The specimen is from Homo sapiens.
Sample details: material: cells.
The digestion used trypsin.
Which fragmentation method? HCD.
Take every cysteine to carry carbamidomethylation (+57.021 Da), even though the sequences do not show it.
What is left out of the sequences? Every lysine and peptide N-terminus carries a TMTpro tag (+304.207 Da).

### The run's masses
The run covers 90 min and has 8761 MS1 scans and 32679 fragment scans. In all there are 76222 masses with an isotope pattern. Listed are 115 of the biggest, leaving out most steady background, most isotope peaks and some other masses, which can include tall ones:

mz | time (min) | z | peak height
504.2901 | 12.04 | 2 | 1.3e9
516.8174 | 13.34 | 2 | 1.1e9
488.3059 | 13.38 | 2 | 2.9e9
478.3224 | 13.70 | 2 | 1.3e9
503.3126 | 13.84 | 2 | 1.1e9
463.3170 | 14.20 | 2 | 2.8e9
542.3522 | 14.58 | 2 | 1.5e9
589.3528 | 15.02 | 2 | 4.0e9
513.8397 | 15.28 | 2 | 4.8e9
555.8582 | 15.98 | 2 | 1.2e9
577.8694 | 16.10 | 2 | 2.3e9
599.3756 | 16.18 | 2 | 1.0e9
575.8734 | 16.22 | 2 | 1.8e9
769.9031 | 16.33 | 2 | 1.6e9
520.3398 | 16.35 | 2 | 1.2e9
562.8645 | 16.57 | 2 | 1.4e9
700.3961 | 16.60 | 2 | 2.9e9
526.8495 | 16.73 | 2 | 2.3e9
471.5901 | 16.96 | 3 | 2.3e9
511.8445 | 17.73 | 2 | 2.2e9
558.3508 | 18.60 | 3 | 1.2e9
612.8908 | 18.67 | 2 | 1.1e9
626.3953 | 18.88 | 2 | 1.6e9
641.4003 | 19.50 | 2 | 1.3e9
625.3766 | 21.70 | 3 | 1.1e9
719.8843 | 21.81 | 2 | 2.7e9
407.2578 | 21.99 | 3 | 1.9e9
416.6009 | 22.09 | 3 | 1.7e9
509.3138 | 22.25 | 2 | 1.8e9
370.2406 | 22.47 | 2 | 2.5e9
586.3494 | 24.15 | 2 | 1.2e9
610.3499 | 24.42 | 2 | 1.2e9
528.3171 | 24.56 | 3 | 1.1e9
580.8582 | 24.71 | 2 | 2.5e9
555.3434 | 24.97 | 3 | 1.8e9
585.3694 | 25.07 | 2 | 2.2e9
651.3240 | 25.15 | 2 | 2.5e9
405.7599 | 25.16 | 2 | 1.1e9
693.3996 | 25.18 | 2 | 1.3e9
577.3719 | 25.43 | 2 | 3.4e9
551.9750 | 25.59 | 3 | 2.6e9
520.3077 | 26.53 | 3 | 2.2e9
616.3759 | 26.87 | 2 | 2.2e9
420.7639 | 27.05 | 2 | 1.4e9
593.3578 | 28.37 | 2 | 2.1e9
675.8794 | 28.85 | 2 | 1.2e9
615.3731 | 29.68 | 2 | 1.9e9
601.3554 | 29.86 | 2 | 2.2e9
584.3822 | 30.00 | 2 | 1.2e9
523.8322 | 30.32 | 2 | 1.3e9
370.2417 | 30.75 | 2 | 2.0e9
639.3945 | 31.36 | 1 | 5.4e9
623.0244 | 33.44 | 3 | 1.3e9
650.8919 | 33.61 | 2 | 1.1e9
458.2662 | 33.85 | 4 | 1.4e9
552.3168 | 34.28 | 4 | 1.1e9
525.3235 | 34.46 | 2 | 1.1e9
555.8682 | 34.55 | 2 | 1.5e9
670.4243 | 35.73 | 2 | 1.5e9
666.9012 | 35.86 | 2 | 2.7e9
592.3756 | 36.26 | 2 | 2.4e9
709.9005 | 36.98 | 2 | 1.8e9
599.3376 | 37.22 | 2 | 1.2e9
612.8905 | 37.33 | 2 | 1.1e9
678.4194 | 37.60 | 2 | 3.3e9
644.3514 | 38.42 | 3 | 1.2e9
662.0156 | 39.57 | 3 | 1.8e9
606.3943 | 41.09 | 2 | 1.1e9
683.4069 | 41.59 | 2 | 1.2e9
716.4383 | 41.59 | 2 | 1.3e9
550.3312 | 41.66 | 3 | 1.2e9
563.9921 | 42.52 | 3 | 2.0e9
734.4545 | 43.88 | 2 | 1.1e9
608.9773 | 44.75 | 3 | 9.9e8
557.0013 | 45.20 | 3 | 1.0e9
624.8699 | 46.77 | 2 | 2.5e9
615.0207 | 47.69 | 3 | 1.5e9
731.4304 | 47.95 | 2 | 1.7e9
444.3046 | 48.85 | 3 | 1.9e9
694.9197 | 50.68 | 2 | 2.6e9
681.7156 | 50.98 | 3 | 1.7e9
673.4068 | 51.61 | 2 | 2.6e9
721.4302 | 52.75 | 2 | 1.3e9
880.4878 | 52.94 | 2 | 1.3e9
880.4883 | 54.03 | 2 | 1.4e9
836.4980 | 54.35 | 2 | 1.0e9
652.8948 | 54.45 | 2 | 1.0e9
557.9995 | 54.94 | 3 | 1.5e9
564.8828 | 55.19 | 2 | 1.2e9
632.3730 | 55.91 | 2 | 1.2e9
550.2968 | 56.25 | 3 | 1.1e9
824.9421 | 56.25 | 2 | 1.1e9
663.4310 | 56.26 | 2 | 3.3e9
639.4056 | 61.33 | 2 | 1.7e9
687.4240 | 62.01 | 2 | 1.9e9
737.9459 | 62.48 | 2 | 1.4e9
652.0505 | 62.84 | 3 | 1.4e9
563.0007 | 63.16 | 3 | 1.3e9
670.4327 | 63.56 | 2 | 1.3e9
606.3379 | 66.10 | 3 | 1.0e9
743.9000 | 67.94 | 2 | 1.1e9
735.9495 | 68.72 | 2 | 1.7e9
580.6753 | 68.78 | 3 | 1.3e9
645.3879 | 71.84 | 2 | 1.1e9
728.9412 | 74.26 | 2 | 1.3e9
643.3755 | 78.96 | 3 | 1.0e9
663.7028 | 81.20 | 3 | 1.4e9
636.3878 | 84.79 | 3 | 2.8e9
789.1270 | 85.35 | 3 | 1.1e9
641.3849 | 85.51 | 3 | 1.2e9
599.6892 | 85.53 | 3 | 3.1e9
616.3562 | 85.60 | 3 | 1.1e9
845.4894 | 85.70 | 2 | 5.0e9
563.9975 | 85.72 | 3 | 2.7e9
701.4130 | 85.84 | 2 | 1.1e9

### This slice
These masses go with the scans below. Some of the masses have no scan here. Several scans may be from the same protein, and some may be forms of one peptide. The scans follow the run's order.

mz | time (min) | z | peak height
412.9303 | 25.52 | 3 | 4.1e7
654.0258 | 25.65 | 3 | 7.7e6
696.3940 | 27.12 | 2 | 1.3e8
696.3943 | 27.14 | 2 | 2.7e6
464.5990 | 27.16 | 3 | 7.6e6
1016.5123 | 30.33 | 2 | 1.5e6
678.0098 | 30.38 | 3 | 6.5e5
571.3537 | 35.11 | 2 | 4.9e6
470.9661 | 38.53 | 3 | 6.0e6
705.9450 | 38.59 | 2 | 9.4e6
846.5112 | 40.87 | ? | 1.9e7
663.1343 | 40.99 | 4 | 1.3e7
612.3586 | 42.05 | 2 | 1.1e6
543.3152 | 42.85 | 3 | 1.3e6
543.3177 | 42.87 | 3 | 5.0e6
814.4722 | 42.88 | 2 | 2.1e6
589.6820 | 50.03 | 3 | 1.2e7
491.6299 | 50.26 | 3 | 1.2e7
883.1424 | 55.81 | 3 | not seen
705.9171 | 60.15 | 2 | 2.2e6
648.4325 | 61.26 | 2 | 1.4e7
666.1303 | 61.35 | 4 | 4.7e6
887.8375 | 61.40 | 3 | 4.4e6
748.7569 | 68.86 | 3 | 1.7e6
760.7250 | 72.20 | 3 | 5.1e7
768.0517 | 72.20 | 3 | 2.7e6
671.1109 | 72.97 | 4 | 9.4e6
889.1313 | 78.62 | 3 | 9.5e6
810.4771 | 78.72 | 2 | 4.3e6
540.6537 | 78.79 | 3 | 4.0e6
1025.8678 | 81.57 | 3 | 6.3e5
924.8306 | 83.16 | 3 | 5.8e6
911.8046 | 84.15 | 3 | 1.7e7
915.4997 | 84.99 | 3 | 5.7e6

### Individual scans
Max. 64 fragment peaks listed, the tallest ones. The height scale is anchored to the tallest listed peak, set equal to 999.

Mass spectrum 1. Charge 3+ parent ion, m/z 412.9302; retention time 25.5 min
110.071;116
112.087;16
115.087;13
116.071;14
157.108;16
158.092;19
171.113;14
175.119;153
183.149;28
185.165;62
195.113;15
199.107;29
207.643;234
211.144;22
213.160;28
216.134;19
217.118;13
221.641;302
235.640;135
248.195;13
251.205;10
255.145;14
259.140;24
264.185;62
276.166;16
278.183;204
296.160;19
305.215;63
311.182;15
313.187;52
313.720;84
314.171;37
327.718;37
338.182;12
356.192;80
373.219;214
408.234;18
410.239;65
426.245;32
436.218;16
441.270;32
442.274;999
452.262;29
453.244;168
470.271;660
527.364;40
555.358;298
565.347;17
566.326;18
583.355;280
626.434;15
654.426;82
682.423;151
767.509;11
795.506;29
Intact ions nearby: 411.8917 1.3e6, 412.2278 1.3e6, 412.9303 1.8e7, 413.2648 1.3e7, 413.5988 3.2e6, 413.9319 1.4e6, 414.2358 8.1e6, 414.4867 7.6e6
Labelled peaks: 175.119: y1+, 276.166: y2+, 373.219: y3+, 470.271: y4+, 235.640: y4++, 583.355: y5+, 682.423: y6+, 795.506: y7+, 442.274: b1+, 221.641: b1++, 555.358: b2+, 278.183: b2++, 654.426: b3+, 327.718: b3++, 767.509: b4+, 157.108: y1-H2O+, 158.092: y1-NH3+, 259.140: y2-NH3+, 356.192: y3-NH3+, 452.262: y4-H2O+, 453.244: y4-NH3+, 565.347: y5-H2O+, 566.326: y5-NH3+, 527.364: a2+, 626.434: a3+, 171.113: int(PT-CO), 183.149: int(LP-CO), 185.165: int(LV-CO), 195.113: int(PP), 199.107: int(PT), 211.144: int(LP), 213.160: int(LV), 296.160: int(PPT), 110.071: imm H, 112.087: imm R-NH3, 305.215: intact tag
Proposed peptides:
#1 HLVLPPTR - 0.99
Source protein: 5'(3')-deoxyribonucleotidase, cytosolic type (NT5C, Q8TCD5)

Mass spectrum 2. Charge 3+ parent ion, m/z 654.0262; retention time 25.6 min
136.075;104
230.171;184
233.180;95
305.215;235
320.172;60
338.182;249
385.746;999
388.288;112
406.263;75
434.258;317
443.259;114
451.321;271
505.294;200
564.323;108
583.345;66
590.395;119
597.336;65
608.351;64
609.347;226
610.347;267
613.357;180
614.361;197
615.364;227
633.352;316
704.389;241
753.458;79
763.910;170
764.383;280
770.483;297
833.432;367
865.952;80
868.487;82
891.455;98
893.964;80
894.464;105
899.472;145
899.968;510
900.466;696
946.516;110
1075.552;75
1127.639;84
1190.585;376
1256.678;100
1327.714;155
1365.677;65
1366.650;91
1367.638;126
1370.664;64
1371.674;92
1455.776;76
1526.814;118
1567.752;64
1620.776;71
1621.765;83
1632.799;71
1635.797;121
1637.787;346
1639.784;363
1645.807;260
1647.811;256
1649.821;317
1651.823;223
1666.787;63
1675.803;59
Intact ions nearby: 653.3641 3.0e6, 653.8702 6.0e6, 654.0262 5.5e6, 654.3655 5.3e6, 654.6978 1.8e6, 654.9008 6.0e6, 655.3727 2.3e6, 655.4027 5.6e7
Labelled peaks: 451.321: y1+, 770.483: y3+, 385.746: y3++, 443.259: y4++, 1127.639: y6+, 564.323: y6++, 1256.678: y7+, 1327.714: y8+, 1455.776: y9+, 1526.814: y10+, 763.910: y10++, 434.258: b1+, 505.294: b2+, 633.352: b3+, 704.389: b4+, 833.432: b5+, 946.516: b6+, 1075.552: b7+, 1190.585: b8+, 590.395: y2-NH3+, 753.458: y3-NH3+, 868.487: y4-NH3+, 406.263: a1+, 320.172: int(YR), 136.075: imm Y, 305.215: intact tag
Proposed peptides:
#1 EAQAELEDYRK - 0.99
Source protein: Ankycorbin (RAI14, Q9P0K7)

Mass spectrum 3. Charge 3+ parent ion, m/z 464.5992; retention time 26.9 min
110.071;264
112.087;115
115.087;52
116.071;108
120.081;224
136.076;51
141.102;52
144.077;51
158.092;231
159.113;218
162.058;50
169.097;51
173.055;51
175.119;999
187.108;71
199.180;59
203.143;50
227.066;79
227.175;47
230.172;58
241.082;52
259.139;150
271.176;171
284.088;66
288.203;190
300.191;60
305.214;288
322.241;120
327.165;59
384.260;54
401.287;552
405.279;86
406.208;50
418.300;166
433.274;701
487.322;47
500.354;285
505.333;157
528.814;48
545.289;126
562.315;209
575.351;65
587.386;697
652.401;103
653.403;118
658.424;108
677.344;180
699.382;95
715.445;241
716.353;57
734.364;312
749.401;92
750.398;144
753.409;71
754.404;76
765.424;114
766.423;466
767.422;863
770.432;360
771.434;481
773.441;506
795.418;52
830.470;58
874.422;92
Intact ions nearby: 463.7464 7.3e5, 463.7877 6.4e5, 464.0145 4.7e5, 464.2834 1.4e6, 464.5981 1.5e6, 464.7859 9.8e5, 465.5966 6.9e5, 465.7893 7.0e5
Labelled peaks: 175.119: y1+, 288.203: y2+, 401.287: y3+, 500.354: y4+, 587.386: y5+, 658.424: y6+, 715.445: y7+, 830.470: y8+, 433.274: b1+, 562.315: b2+, 677.344: b3+, 734.364: b4+, 158.092: y1-NH3+, 271.176: y2-NH3+, 384.260: y3-NH3+, 545.289: b2-NH3+, 716.353: b4-H2O+, 874.422: b6-H2O+, 405.279: a1+, 159.113: int(SV-CO), 169.097: int(SV-H2O), 173.055: int(N[Deamidated]G), 187.108: int(SV), 199.180: int(IL-CO), 227.175: int(IL), 300.191: int(SVI), 112.087: imm R-NH3, 305.214: intact tag
Proposed peptides:
#1 QEN[Deamidated]GASVILR - 0.99
Source protein: Elongation factor 1-delta (EEF1D, P29692)

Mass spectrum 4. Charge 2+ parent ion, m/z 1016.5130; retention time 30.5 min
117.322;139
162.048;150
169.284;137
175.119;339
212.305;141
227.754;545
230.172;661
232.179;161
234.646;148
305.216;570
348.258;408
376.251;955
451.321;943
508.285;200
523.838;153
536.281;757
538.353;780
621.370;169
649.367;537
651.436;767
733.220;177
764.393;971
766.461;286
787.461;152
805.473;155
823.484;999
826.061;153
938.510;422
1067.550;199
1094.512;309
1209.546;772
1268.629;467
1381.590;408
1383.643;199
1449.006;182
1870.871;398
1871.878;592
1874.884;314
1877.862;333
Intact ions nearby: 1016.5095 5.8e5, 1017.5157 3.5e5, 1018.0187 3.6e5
Labelled peaks: 451.321: y1+, 538.353: y2+, 651.436: y3+, 766.461: y4+, 823.484: y5+, 938.510: y6+, 1067.550: y7+, 1268.629: y9+, 1383.643: y10+, 376.251: b1+, 536.281: b2+, 649.367: b3+, 764.393: b4+, 1094.512: b7+, 1209.546: b8+, 1381.590: b10+, 805.473: y5-H2O+, 348.258: a1+, 508.285: a2+, 621.370: a3+, 305.216: intact tag
Proposed peptides:
#1 ACIDSNEDGDLSK - 0.99
Source protein: Tripeptidyl-peptidase 2 (TPP2, P29144)

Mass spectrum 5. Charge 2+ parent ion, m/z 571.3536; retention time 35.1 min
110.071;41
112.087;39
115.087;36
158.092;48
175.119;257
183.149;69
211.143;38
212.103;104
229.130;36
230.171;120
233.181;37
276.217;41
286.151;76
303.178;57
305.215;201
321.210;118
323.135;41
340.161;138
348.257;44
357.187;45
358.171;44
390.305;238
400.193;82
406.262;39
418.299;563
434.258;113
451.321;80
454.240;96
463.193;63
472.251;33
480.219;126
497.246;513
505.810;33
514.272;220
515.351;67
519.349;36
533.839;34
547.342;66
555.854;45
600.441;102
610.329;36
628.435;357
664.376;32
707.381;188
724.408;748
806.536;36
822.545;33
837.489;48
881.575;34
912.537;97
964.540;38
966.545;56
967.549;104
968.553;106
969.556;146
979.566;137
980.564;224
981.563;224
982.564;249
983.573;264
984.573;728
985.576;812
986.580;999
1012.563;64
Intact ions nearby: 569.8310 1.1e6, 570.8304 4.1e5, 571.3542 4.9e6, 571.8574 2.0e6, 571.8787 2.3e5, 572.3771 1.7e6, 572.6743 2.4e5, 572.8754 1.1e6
Labelled peaks: 175.119: y1+, 303.178: y2+, 514.272: y4+, 724.408: y6+, 418.299: b1+, 515.351: b2+, 628.435: b3+, 158.092: y1-NH3+, 286.151: y2-NH3+, 400.193: y3-NH3+, 497.246: y4-NH3+, 610.329: y5-NH3+, 707.381: y6-NH3+, 390.305: a1+, 600.441: a3+, 340.161: int(PNQ), 112.087: imm R-NH3, 305.215: intact tag
Proposed peptides:
#1 LPLPNQR - 0.98
Source protein: BCL-6 corepressor-like protein 1 (BCORL1, Q5H9F3)

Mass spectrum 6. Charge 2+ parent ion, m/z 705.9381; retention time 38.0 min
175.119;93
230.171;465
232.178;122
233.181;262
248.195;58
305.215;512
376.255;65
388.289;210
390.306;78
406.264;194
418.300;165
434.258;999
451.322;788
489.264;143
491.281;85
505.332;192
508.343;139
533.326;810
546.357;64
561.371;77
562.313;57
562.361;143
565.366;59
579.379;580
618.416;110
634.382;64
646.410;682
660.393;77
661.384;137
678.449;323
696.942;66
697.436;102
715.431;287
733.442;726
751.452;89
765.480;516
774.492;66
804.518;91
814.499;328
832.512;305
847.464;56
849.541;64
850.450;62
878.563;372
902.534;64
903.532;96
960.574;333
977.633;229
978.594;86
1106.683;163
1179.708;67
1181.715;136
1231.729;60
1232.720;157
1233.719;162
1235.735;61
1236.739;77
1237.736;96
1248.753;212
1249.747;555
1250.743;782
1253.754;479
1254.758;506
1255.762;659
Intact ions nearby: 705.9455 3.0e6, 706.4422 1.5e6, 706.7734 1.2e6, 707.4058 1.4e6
Labelled peaks: 451.322: y1+, 579.379: y2+, 678.449: y3+, 765.480: y4+, 878.563: y5+, 977.633: y6+, 434.258: b1+, 533.326: b2+, 646.410: b3+, 733.442: b4+, 832.512: b5+, 960.574: b6+, 561.371: y2-H2O+, 715.431: b4-H2O+, 814.499: b5-H2O+, 406.264: a1+, 505.332: a2+, 618.416: a3+, 804.518: a5+, 696.942: precursor-H2O++, 697.436: precursor-NH3++, 305.215: intact tag
Proposed peptides:
#1 EVLSVQK - 0.90
Source protein: Ankycorbin (RAI14, Q9P0K7)

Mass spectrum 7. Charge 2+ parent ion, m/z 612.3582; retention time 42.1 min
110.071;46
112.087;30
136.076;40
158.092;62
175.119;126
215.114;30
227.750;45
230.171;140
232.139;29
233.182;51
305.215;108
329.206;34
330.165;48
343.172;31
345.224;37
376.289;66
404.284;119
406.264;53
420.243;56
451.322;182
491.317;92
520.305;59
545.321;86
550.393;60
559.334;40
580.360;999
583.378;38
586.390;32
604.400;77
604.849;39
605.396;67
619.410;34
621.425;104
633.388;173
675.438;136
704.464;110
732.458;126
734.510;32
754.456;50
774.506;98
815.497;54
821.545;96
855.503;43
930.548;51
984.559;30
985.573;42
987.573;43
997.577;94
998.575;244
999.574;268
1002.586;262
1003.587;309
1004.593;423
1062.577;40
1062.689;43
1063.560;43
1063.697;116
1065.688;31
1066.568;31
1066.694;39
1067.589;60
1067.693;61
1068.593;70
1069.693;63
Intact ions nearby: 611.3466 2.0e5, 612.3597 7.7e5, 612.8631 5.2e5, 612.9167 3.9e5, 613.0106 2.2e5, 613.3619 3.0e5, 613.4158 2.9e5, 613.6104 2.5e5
Labelled peaks: 175.119: y1+, 232.139: y2+, 345.224: y3+, 406.264: b1+, 520.305: b3+, 633.388: b4+, 732.458: b5+, 158.092: y1-NH3+, 215.114: y2-NH3+, 754.456: y8-CH4SO+, 815.497: b6-CH4SO+, 605.396: a4+, 704.464: a5+, 580.360: precursor-CH4SO++, 112.087: imm R-NH3, 305.215: intact tag
Proposed peptides:
#1 TGGIVM[Oxidation]LGR - 0.90
Source protein: Acetoacetyl-CoA synthetase (AACS, Q86V21)

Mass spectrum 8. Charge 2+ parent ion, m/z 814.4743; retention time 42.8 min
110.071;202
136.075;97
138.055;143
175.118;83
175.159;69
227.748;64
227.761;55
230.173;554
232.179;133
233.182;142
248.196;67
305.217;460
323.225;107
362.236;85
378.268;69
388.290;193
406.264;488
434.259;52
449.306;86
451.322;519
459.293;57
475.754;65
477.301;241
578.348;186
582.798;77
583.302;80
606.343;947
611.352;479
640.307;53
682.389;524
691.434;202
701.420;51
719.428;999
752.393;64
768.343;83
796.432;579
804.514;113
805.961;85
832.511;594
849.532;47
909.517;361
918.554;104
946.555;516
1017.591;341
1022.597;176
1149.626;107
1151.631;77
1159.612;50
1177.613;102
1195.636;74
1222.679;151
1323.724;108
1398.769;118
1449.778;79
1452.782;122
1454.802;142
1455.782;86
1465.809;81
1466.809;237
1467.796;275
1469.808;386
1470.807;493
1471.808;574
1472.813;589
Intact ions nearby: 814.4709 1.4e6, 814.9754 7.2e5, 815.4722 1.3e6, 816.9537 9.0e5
Labelled peaks: 451.322: y1+, 611.352: y2+, 682.389: y3+, 796.432: y4+, 909.517: y5+, 1022.597: y6+, 1222.679: y8+, 406.264: b1+, 477.301: b2+, 606.343: b3+, 719.428: b4+, 832.511: b5+, 946.555: b6+, 1017.591: b7+, 1177.613: b8+, 459.293: b2-H2O+, 701.420: b4-H2O+, 1159.612: b8-H2O+, 378.268: a1+, 449.306: a2+, 578.348: a3+, 691.434: a4+, 804.514: a5+, 918.554: a6+, 1149.626: a8+, 805.961: precursor-NH3++, 305.217: intact tag
Proposed peptides:
#1 TAELLNACK - 0.99
Source protein: Aspartate--tRNA ligase, mitochondrial (DARS2, Q6PI48)

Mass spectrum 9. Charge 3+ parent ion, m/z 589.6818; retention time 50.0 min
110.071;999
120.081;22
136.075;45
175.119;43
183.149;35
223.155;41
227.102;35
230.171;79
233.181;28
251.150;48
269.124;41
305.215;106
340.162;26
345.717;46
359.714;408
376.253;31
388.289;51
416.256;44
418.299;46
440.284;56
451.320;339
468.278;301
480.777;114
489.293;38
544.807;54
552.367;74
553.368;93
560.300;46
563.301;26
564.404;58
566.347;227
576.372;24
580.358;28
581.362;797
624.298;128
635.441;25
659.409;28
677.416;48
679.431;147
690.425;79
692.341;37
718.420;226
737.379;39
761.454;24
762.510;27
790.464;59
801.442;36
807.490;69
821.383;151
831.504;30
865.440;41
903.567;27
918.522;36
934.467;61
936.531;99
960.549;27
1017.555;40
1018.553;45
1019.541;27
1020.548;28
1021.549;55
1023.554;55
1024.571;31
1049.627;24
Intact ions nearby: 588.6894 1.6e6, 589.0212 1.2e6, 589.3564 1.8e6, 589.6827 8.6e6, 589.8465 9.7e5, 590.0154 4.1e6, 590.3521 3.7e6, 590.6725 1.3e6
Labelled peaks: 451.320: y1+, 566.347: y2+, 679.431: y3+, 807.490: y4+, 936.531: y5+, 468.278: b1+, 581.362: b2+, 718.420: b3+, 359.714: b3++, 831.504: b4+, 416.256: b4++, 960.549: b5+, 480.777: b5++, 544.807: b6++, 790.464: y4-NH3+, 918.522: y5-H2O+, 440.284: a1+, 553.368: a2+, 690.425: a3+, 223.155: int(IH-CO), 251.150: int(IH), 110.071: imm H, 136.075: imm Y, 305.215: intact tag
Proposed peptides:
#1 YIHIEQLDK - 0.99
Source protein: E3 ubiquitin-protein ligase HUWE1 (HUWE1, Q7Z6Z7)

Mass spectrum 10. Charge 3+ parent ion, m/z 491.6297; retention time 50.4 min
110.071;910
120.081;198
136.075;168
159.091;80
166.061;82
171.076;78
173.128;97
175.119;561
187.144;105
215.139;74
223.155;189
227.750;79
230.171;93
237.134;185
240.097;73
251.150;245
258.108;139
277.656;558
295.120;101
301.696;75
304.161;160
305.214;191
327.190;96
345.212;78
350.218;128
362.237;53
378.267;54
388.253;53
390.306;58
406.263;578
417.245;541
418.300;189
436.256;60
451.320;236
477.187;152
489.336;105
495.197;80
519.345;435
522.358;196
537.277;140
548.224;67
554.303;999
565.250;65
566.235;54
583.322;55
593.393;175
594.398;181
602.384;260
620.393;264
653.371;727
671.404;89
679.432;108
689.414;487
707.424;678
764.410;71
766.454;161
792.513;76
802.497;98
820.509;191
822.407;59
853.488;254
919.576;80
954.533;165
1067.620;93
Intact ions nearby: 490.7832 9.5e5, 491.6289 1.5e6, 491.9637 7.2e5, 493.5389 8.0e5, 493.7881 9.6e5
Labelled peaks: 175.119: y1+, 304.161: y2+, 417.245: y3+, 554.303: y4+, 277.656: y4++, 653.371: y5+, 327.190: y5++, 766.454: y6+, 853.488: y7+, 954.533: y8+, 1067.620: y9+, 406.263: b1+, 519.345: b2+, 620.393: b3+, 707.424: b4+, 820.509: b5+, 919.576: b6+, 537.277: y4-NH3+, 602.384: b3-H2O+, 689.414: b4-H2O+, 802.497: b5-H2O+, 378.267: a1+, 679.432: a4+, 792.513: a5+, 187.144: int(LT-CO), 215.139: int(LT), 223.155: int(HL-CO), 237.134: int(VH), 251.150: int(HL), 350.218: int(IVH), 110.071: imm H, 305.214: intact tag
Proposed peptides:
#1 TLTSIVHLER - 0.99
Source protein: E3 ubiquitin-protein ligase HUWE1 (HUWE1, Q7Z6Z7)

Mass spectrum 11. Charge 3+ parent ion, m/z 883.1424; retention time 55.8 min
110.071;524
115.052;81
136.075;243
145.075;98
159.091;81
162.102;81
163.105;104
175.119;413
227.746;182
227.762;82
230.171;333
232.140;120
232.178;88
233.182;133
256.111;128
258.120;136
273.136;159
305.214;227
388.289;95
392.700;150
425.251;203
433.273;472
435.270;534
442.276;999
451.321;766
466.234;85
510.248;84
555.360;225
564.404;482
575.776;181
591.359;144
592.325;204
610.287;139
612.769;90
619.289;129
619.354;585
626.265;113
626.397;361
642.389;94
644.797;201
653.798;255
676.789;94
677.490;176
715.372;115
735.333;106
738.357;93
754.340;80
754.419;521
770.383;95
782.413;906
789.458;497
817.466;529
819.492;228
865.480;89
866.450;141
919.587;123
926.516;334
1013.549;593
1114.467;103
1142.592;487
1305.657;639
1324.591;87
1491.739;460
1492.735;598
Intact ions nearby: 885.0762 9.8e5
Labelled peaks: 451.321: y1+, 564.404: y2+, 677.490: y3+, 919.587: y5+, 715.372: b4+, 575.776: b8++, 619.289: b9++, 392.700: b5-H2O++, 466.234: b6-H2O++, 610.287: b9-H2O++, 653.798: b10-H2O++, 735.333: b11-H2O++, 110.071: imm H, 136.075: imm Y, 305.214: intact tag
Proposed peptides:
#1 DHSASFSNSSYLQNQLLK - 0.90
Source protein: Myotubularin-related protein 13 (SBF2, Q86WG5)

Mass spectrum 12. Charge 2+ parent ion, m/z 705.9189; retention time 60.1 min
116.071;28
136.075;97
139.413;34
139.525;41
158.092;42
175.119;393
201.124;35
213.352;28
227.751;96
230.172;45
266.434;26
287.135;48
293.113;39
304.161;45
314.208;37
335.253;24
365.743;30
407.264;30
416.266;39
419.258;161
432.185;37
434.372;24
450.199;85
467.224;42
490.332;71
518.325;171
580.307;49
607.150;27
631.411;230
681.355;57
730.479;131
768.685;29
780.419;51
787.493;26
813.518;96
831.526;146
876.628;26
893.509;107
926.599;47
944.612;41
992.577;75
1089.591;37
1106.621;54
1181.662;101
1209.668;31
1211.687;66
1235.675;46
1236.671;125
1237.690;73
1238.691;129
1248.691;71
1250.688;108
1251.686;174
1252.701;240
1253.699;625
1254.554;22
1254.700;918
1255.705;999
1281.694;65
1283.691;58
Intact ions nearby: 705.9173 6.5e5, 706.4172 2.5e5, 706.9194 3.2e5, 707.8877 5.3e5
Labelled peaks: 175.119: y1+, 304.161: y2+, 467.224: y3+, 580.307: y4+, 681.355: y5+, 780.419: y6+, 893.509: y7+, 992.577: y8+, 419.258: b1+, 518.325: b2+, 631.411: b3+, 730.479: b4+, 831.526: b5+, 944.612: b6+, 158.092: y1-NH3+, 287.135: y2-NH3+, 450.199: y3-NH3+, 813.518: b5-H2O+, 926.599: b6-H2O+, 490.332: a2+, 314.208: int(LVT), 136.075: imm Y
Proposed peptides:
#1 NVLVTLYER - 0.99
Source protein: SPARC (SPARC, P09486)

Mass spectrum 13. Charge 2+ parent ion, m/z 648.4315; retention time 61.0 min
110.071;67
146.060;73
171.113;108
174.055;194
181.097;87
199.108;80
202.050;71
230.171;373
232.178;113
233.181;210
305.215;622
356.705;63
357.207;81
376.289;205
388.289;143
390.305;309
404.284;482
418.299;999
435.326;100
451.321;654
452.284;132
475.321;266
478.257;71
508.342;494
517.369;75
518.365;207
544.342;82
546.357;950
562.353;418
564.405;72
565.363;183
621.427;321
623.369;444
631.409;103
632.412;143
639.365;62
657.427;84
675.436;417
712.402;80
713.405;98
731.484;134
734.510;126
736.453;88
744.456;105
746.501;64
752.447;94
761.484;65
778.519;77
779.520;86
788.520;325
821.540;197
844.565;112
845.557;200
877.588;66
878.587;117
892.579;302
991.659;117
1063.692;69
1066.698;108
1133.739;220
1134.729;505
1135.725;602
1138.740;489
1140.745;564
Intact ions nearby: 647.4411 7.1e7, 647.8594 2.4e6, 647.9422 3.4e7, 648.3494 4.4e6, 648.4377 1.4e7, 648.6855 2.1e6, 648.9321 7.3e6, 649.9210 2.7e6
Labelled peaks: 451.321: y1+, 508.342: y2+, 621.427: y3+, 734.510: y4+, 821.540: y5+, 892.579: y6+, 404.284: b1+, 475.321: b2+, 562.353: b3+, 675.436: b4+, 788.520: b5+, 544.342: b3-H2O+, 657.427: b4-H2O+, 376.289: a1+, 305.215: intact tag
Proposed peptides:
#1 VASLLGK - 0.99
Source protein: Ankycorbin (RAI14, Q9P0K7)

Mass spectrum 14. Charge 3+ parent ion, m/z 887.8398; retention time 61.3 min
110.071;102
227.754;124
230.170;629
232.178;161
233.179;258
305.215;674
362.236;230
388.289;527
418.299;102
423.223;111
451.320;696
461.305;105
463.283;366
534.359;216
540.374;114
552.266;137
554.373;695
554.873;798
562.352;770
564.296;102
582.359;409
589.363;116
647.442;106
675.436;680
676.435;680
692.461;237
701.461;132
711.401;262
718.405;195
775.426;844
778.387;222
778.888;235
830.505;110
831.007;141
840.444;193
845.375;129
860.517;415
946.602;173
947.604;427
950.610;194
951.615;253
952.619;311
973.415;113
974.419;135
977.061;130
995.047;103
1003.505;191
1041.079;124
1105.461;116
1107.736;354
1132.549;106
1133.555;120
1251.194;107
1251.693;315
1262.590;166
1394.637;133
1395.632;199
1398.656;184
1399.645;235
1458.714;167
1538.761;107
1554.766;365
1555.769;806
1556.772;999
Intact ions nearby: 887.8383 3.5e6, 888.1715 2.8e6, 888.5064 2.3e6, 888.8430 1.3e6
Labelled peaks: 451.320: y1+, 582.359: y2+, 711.401: y3+, 840.444: y4+, 1003.505: y5+, 1132.549: y6+, 1554.766: y10+, 362.236: b1+, 463.283: b2+, 562.352: b3+, 675.436: b4+, 1107.736: b5+, 554.373: b5++, 534.359: a3+, 647.442: a4+, 423.223: int(PPVE), 552.266: int(PPVEE), 305.215: intact tag, 554.873: b5++ iso1, 1133.555: y6+ iso1
Proposed peptides:
#1 GTVIKPPVEEYEEMK - 0.99
Source protein: Ankycorbin (RAI14, Q9P0K7)

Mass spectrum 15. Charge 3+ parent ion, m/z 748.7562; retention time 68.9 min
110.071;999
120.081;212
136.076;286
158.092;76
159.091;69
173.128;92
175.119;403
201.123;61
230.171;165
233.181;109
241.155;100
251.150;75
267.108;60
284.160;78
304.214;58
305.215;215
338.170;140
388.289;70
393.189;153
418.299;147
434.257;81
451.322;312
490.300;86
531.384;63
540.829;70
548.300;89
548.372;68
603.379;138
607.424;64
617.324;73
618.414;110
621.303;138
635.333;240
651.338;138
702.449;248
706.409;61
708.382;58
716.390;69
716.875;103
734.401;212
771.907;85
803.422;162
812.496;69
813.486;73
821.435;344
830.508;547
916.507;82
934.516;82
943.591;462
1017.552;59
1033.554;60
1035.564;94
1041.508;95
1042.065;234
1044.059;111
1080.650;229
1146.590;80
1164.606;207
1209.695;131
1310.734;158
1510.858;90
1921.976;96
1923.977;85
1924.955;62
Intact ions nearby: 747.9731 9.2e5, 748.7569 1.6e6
Labelled peaks: 175.119: y1+, 490.300: y4+, 603.379: y5+, 702.449: y6+, 830.508: y7+, 943.591: y8+, 1080.650: y9+, 540.829: y9++, 1209.695: y10+, 1310.734: y11+, 1510.858: y13+, 434.257: b1+, 548.300: b2+, 635.333: b3+, 734.401: b4+, 821.435: b5+, 934.516: b6+, 1035.564: b7+, 1164.606: b8+, 651.338: b9++, 771.907: b11++, 158.092: y1-NH3+, 812.496: y7-H2O+, 813.486: y7-NH3+, 617.324: b3-H2O+, 716.390: b4-H2O+, 803.422: b5-H2O+, 916.507: b6-H2O+, 1017.552: b7-H2O+, 1146.590: b8-H2O+, 706.409: a4+, 173.128: int(SI-CO), 201.123: int(SI), 251.150: int(HL), 267.108: int(EH), 110.071: imm H, 305.215: intact tag
Proposed peptides:
#1 ENSVSITEHLQVITTLR - 0.99
Source protein: Ankycorbin (RAI14, Q9P0K7)

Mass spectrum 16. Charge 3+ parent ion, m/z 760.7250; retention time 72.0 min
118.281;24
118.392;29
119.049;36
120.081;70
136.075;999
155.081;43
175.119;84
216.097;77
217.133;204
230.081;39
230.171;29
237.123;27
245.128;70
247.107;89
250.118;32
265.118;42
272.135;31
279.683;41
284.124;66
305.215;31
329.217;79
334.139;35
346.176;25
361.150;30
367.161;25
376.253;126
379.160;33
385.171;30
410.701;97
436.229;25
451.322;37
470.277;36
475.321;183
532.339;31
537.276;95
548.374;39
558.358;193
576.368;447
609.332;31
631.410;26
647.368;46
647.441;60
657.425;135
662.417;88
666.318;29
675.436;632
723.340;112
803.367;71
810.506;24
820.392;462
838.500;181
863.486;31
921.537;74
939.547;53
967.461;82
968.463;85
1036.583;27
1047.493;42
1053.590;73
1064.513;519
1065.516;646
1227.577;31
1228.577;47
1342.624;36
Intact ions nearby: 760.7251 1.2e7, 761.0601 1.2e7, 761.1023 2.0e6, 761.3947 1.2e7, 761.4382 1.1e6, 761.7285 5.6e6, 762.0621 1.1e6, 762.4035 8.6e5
Labelled peaks: 175.119: y1+, 436.229: y3+, 537.276: y4+, 666.318: y5+, 723.340: y6+, 820.392: y7+, 410.701: y7++, 967.461: y8+, 1064.513: y9+, 1227.577: y10+, 803.367: y13++, 376.253: b1+, 475.321: b2+, 576.368: b3+, 675.436: b4+, 838.500: b5+, 939.547: b6+, 1053.590: b7+, 272.135: y2-NH3+, 1047.493: y9-NH3+, 558.358: b3-H2O+, 657.425: b4-H2O+, 921.537: b6-H2O+, 548.374: a3+, 647.441: a4+, 810.506: a5+, 155.081: int(PG), 216.097: int(TN), 217.133: int(PF-CO), 237.123: int(YT-CO), 245.128: int(PF), 247.107: int(YT-H2O), 265.118: int(YT), 284.124: int(PGE), 361.150: int(YTN-H2O), 379.160: int(YTN), 385.171: int(PGET), 120.081: imm F, 136.075: imm Y, 305.215: intact tag, 968.463: y8+ iso1, 1065.516: y9+ iso1, 1228.577: y10+ iso1
Proposed peptides:
#1 AVTVYTNYPFPGETFNR - 0.99
Source protein: Glycogen debranching enzyme (AGL, P35573)

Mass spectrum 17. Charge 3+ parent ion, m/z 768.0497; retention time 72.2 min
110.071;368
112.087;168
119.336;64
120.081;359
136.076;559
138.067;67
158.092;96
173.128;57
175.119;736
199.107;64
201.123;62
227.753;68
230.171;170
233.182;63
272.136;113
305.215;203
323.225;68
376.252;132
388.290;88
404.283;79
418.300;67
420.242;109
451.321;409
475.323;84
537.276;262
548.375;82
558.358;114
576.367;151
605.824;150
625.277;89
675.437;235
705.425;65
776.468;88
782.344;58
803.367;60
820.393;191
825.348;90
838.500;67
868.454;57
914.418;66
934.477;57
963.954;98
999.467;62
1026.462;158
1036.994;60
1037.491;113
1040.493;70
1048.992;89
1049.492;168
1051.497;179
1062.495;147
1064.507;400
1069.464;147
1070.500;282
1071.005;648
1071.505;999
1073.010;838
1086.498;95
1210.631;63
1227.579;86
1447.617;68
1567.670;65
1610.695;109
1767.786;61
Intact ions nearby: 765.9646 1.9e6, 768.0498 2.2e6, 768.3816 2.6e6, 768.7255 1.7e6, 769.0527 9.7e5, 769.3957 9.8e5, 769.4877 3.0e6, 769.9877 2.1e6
Against scan 16, the neutral mass is about 21.97 Da heavier. The peaks in common include scan 16's b1+, b2+, b3+, b4+, b5+, y1+ and y4+. Moved by the same mass: scan 16's y9+ to 1086.498.
Labelled peaks: 175.119: y1+, 537.276: y4+, 1086.498: y9+, 625.277: y10++, 914.418: y15++, 963.954: y16++, 376.252: b1+, 475.323: b2+, 576.367: b3+, 675.437: b4+, 838.500: b5+, 158.092: y1-NH3+, 272.136: y2-NH3+, 825.348: y7-NH3+, 1069.464: y9-NH3+, 1447.617: y12-NH3+, 1610.695: y13-NH3+, 558.358: b3-H2O+, 548.375: a3+, 112.087: imm R-NH3, 120.081: imm F, 136.076: imm Y, 305.215: intact tag
Proposed peptides:
#1 AVTVYTNYPFPGETFNR plus a sodium ion in place of a proton (+21.982 Da), site not determined - 0.90
Source protein: Glycogen debranching enzyme (AGL, P35573)

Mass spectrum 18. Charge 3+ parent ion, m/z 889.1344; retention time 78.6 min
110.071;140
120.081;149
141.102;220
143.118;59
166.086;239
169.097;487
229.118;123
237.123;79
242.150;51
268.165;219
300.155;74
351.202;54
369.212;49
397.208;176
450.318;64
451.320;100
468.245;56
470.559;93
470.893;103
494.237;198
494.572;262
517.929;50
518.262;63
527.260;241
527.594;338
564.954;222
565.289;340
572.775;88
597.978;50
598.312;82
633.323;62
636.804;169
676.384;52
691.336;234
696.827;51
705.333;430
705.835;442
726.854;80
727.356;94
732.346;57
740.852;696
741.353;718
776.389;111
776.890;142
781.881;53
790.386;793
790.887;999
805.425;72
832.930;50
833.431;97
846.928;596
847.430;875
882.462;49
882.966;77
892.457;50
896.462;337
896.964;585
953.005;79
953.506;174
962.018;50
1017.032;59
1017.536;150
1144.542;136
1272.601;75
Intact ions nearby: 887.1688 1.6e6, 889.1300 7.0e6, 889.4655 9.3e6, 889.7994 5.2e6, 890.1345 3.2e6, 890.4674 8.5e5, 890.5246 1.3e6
Labelled peaks: 166.086: y1+, 237.123: y2+, 633.323: y6+, 676.384: b3+, 805.425: b4+, 892.457: b5+, 1144.542: b7+, 572.775: b7++, 1272.601: b8+, 636.804: b8++, 705.333: b9++, 740.852: b10++, 790.386: b11++, 846.928: b12++, 896.462: b13++, 953.005: b14++, 1017.032: b15++, 518.262: y5-H2O+, 696.827: b9-NH3++, 268.165: int(PAV), 300.155: int(AVE), 397.208: int(PAVE), 468.245: int(PAVEA), 110.071: imm H, 120.081: imm F, 705.835: b9++ iso1, 741.353: b10++ iso1, 790.887: b11++ iso1, 847.430: b12++ iso1, 896.964: b13++ iso1, 953.506: b14++ iso1
Proposed peptides:
#1 ELEESHDQHAVLVLQPAVEAF - 0.99
Source protein: E3 ubiquitin-protein ligase HUWE1 (HUWE1, Q7Z6Z7)

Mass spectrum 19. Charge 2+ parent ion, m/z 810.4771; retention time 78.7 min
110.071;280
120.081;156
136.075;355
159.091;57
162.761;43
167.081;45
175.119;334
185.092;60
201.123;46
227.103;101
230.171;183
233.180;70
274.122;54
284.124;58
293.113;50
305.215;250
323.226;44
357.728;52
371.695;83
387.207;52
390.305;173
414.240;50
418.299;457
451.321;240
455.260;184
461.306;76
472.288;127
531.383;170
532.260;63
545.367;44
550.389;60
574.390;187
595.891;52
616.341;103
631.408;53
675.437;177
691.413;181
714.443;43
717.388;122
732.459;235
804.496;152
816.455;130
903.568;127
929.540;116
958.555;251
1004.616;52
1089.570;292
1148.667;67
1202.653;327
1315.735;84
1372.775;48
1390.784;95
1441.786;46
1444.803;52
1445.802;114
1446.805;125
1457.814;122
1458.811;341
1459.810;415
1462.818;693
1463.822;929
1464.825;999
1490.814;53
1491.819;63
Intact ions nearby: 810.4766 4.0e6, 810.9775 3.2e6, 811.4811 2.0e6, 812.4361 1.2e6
Labelled peaks: 175.119: y1+, 472.288: y4+, 616.341: y6+, 717.388: y7+, 816.455: y8+, 929.540: y9+, 1089.570: y10+, 1202.653: y11+, 418.299: b1+, 531.383: b2+, 691.413: b3+, 804.496: b4+, 903.568: b5+, 1004.616: b6+, 1148.667: b8+, 455.260: y4-NH3+, 390.305: a1+, 387.207: int(ICL), 305.215: intact tag
Proposed peptides:
#1 LICLVTGSPSIR - 0.99
Source protein: Aspartate--tRNA ligase, mitochondrial (DARS2, Q6PI48)

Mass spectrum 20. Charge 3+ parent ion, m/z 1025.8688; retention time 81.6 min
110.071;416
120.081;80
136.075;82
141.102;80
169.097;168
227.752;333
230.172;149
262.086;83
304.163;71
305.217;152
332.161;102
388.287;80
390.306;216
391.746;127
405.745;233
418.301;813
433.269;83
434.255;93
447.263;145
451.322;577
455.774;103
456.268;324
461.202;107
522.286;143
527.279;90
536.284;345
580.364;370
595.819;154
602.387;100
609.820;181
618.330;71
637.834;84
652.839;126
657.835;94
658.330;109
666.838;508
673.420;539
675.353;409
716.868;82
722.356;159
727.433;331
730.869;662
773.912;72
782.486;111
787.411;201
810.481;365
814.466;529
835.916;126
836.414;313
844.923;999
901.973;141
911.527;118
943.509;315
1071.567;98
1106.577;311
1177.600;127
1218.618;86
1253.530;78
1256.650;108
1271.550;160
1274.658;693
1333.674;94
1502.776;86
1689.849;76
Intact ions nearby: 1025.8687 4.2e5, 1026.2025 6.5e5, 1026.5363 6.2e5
Labelled peaks: 451.322: y1+, 580.364: y2+, 727.433: y3+, 814.466: y4+, 943.509: y5+, 1106.577: y6+, 1177.600: y7+, 1274.658: y8+, 637.834: y8++, 1502.776: y10+, 418.301: b1+, 602.387: b3+, 673.420: b4+, 810.481: b5+, 405.745: b5++, 911.527: b6+, 456.268: b6++, 1071.567: b7+, 536.284: b7++, 1218.618: b8+, 609.820: b8++, 666.838: b9++, 730.869: b10++, 787.411: b11++, 844.923: b12++, 1256.650: y8-H2O+, 447.263: b6-H2O++, 527.279: b7-H2O++, 657.835: b9-H2O++, 658.330: b9-NH3++, 722.356: b10-NH3++, 835.916: b12-H2O++, 836.414: b12-NH3++, 390.306: a1+, 782.486: a5+, 141.102: int(PA-CO), 169.097: int(PA), 262.086: int(TC), 332.161: int(PAY), 461.202: int(PAYE), 110.071: imm H, 120.081: imm F, 136.075: imm Y, 305.217: intact tag
Proposed peptides:
#1 LPSAHTCFNQLDLPAYESFEK - 0.99
Source protein: E3 ubiquitin-protein ligase HUWE1 (HUWE1, Q7Z6Z7)

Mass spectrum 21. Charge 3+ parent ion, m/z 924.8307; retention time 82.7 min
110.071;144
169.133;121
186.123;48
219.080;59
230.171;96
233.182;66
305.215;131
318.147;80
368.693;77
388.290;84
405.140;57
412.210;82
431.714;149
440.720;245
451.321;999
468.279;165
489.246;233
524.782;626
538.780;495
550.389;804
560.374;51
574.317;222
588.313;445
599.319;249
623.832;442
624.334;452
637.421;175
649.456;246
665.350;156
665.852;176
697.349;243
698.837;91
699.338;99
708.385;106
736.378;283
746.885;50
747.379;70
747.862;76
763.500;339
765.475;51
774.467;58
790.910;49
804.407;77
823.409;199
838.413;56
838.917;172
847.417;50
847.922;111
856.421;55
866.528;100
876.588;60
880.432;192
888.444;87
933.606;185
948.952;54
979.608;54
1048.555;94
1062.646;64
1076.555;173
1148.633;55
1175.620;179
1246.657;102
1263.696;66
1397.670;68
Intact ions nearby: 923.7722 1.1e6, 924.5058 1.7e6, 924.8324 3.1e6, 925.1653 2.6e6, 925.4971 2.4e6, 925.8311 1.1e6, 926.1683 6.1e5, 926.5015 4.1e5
Labelled peaks: 451.321: y1+, 550.389: y2+, 649.456: y3+, 763.500: y4+, 876.588: y5+, 933.606: y6+, 1062.646: y7+, 468.279: b1+, 599.319: b2+, 736.378: b3+, 368.693: b3++, 823.409: b4+, 412.210: b4++, 880.432: b5+, 440.720: b5++, 489.246: b6++, 1076.555: b7+, 538.780: b7++, 1175.620: b8+, 588.313: b8++, 1246.657: b9+, 623.832: b9++, 697.349: b10++, 746.885: b11++, 948.952: b14++, 1263.696: y8-NH3+, 431.714: b5-H2O++, 708.385: a3+, 1048.555: a7+, 219.080: int(AM[Oxidation]), 318.147: int(VW[Dioxidation]), 405.140: int(W[Dioxidation]EG), 110.071: imm H, 305.215: intact tag, 624.334: b9++ iso1
Proposed peptides:
#1 YMHSGPVVAM[Oxidation]VW[Dioxidation]EGLNVVK - 0.90
Source protein: a variant or close relative of Nucleoside diphosphate kinase B (NME2, P22392)

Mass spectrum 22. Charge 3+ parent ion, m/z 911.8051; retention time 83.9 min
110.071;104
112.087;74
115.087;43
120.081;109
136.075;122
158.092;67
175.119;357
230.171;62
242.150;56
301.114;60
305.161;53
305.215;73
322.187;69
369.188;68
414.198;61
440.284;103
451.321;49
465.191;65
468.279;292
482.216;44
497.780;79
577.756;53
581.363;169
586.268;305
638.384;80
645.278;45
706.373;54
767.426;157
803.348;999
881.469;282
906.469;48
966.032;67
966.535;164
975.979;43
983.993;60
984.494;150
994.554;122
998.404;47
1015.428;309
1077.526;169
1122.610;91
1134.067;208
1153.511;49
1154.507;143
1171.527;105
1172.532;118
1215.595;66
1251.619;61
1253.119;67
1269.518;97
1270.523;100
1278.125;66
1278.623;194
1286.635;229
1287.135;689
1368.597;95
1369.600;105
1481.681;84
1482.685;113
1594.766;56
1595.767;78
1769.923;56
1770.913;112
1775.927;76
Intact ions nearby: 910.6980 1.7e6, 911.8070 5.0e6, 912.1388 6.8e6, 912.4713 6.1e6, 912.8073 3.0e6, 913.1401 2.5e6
Labelled peaks: 175.119: y1+, 322.187: y2+, 482.216: y3+, 645.278: y4+, 803.348: y6+, 1015.428: y8+, 1171.527: y9+, 586.268: y9++, 983.993: y16++, 468.279: b1+, 581.363: b2+, 638.384: b3+, 767.426: b4+, 881.469: b5+, 994.554: b6+, 1122.610: b7+, 966.032: b14++, 158.092: y1-NH3+, 305.161: y2-NH3+, 465.191: y3-NH3+, 998.404: y8-NH3+, 1153.511: y9-H2O+, 1154.507: y9-NH3+, 577.756: y9-NH3++, 1269.518: y10-NH3+, 1368.597: y11-NH3+, 1481.681: y12-NH3+, 1594.766: y13-NH3+, 440.284: a1+, 242.150: int(LQ), 301.114: int(GEN), 369.188: int(DRP), 414.198: int(IGEN), 112.087: imm R-NH3, 120.081: imm F, 136.075: imm Y, 305.215: intact tag, 1172.532: y9+ iso1, 1270.523: y10-NH3+ iso1, 1369.600: y11-NH3+ iso1, 1482.685: y12-NH3+ iso1, 1595.767: y13-NH3+ iso1
Proposed peptides:
#1 YIGENLQLLVDRPDGTYCFR - 0.99
Source protein: 60S ribosome subunit biogenesis protein NIP7 homolog (NIP7, Q9Y221)

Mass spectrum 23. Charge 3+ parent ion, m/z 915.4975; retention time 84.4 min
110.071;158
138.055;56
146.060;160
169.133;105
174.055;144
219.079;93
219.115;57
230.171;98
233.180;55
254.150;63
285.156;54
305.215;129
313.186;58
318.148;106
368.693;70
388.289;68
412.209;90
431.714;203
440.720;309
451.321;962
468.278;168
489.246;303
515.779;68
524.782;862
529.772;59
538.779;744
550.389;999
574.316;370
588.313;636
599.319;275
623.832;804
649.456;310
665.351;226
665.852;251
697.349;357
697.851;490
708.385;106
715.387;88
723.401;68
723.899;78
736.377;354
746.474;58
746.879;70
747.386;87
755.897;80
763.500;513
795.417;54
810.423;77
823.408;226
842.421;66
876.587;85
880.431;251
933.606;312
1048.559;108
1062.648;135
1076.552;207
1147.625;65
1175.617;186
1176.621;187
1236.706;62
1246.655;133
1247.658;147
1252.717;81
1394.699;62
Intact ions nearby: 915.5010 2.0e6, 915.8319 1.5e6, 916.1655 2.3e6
Compared with scan 21, this peptide measures about 28.00 Da lighter. The peaks in common include scan 21's b11++, y1+, y2+, y3+, y4+, y5+, y6+ and y7+.
Labelled peaks: 451.321: y1+, 550.389: y2+, 649.456: y3+, 763.500: y4+, 876.587: y5+, 933.606: y6+, 1062.648: y7+, 1252.717: y8+, 468.278: b1+, 599.319: b2+, 736.377: b3+, 368.693: b3++, 823.408: b4+, 412.209: b4++, 880.431: b5+, 440.720: b5++, 489.246: b6++, 1076.552: b7+, 538.779: b7++, 1175.617: b8+, 588.313: b8++, 1246.655: b9+, 623.832: b9++, 697.349: b10++, 746.879: b11++, 746.474: y4-NH3+, 431.714: b5-H2O++, 529.772: b7-H2O++, 708.385: a3+, 795.417: a4+, 1048.559: a7+, 1147.625: a8+, 219.079: int(AM[Oxidation]), 254.150: int(GPV), 285.156: int(GLN), 313.186: int(NVV), 318.148: int(VAM[Oxidation]), 110.071: imm H, 305.215: intact tag, 697.851: b10++ iso1, 747.386: b11++ iso1, 1176.621: b8+ iso1, 1247.658: b9+ iso1
Proposed peptides:
#1 YMHSGPVVAM[Oxidation]VW[Trp->Kynurenin]EGLNVVK - 0.90
Source protein: a variant or close relative of Nucleoside diphosphate kinase B (NME2, P22392)

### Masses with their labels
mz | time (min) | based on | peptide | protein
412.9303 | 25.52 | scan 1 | HLVLPPTR | NT5C
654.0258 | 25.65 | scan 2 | EAQAELEDYRK | RAI14
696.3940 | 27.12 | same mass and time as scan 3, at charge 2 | QEN[Deamidated]GASVILR | EEF1D
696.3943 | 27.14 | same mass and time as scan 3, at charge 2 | QEN[Deamidated]GASVILR | EEF1D
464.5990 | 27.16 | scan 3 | QEN[Deamidated]GASVILR | EEF1D
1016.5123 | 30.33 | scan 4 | ACIDSNEDGDLSK | TPP2
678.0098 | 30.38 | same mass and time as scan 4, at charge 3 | ACIDSNEDGDLSK | TPP2
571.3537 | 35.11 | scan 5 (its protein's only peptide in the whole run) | LPLPNQR | BCORL1 (rests on one peptide)
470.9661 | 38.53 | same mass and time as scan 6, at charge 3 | EVLSVQK | RAI14
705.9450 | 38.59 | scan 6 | EVLSVQK | RAI14
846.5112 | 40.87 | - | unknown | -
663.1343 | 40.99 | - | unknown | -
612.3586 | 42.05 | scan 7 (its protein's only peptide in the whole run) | TGGIVM[Oxidation]LGR | AACS (rests on one peptide)
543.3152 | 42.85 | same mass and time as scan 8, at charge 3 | TAELLNACK | DARS2
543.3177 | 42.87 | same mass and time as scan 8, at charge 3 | TAELLNACK | DARS2
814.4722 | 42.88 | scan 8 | TAELLNACK | DARS2
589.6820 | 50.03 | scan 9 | YIHIEQLDK | HUWE1
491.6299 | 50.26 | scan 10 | TLTSIVHLER | HUWE1
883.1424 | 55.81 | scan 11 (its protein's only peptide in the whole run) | DHSASFSNSSYLQNQLLK | SBF2 (rests on one peptide)
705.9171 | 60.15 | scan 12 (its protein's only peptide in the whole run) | NVLVTLYER | SPARC (rests on one peptide)
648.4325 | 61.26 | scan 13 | VASLLGK | RAI14
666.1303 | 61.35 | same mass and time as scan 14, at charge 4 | GTVIKPPVEEYEEMK | RAI14
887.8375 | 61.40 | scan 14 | GTVIKPPVEEYEEMK | RAI14
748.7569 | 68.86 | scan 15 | ENSVSITEHLQVITTLR | RAI14
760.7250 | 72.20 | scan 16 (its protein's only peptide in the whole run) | AVTVYTNYPFPGETFNR | AGL (rests on one peptide)
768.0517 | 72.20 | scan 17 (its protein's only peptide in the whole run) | AVTVYTNYPFPGETFNR with a sodium ion in place of a proton (+21.982 Da) (unlocalised) | AGL (rests on one peptide)
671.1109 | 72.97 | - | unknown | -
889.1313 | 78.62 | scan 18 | ELEESHDQHAVLVLQPAVEAF | HUWE1
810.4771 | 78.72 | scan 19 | LICLVTGSPSIR | DARS2
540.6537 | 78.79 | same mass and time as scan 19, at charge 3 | LICLVTGSPSIR | DARS2
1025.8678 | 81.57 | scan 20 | LPSAHTCFNQLDLPAYESFEK | HUWE1
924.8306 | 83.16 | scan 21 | YMHSGPVVAM[Oxidation]VW[Dioxidation]EGLNVVK | a variant or close relative of NME2
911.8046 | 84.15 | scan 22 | YIGENLQLLVDRPDGTYCFR | NIP7
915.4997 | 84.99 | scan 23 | YMHSGPVVAM[Oxidation]VW[Trp->Kynurenin]EGLNVVK | a variant or close relative of NME2

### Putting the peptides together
- Scans 2, 6, 13, 14 and 15: 5 peptides of Ankycorbin (RAI14, Q9P0K7). These scans cover residues 35-41, 498-504, 566-580, 654-664 and 725-741 of its 980 residues.
- Scans 8 and 19: 2 peptides of Aspartate--tRNA ligase, mitochondrial (DARS2, Q6PI48). These scans cover residues 145-153 and 588-599 of its 645 residues.
- Scans 9, 10, 18 and 20: 4 peptides of E3 ubiquitin-protein ligase HUWE1 (HUWE1, Q7Z6Z7). These scans cover residues 223-231, 330-339, 3866-3886 and 4335-4355 of its 4374 residues.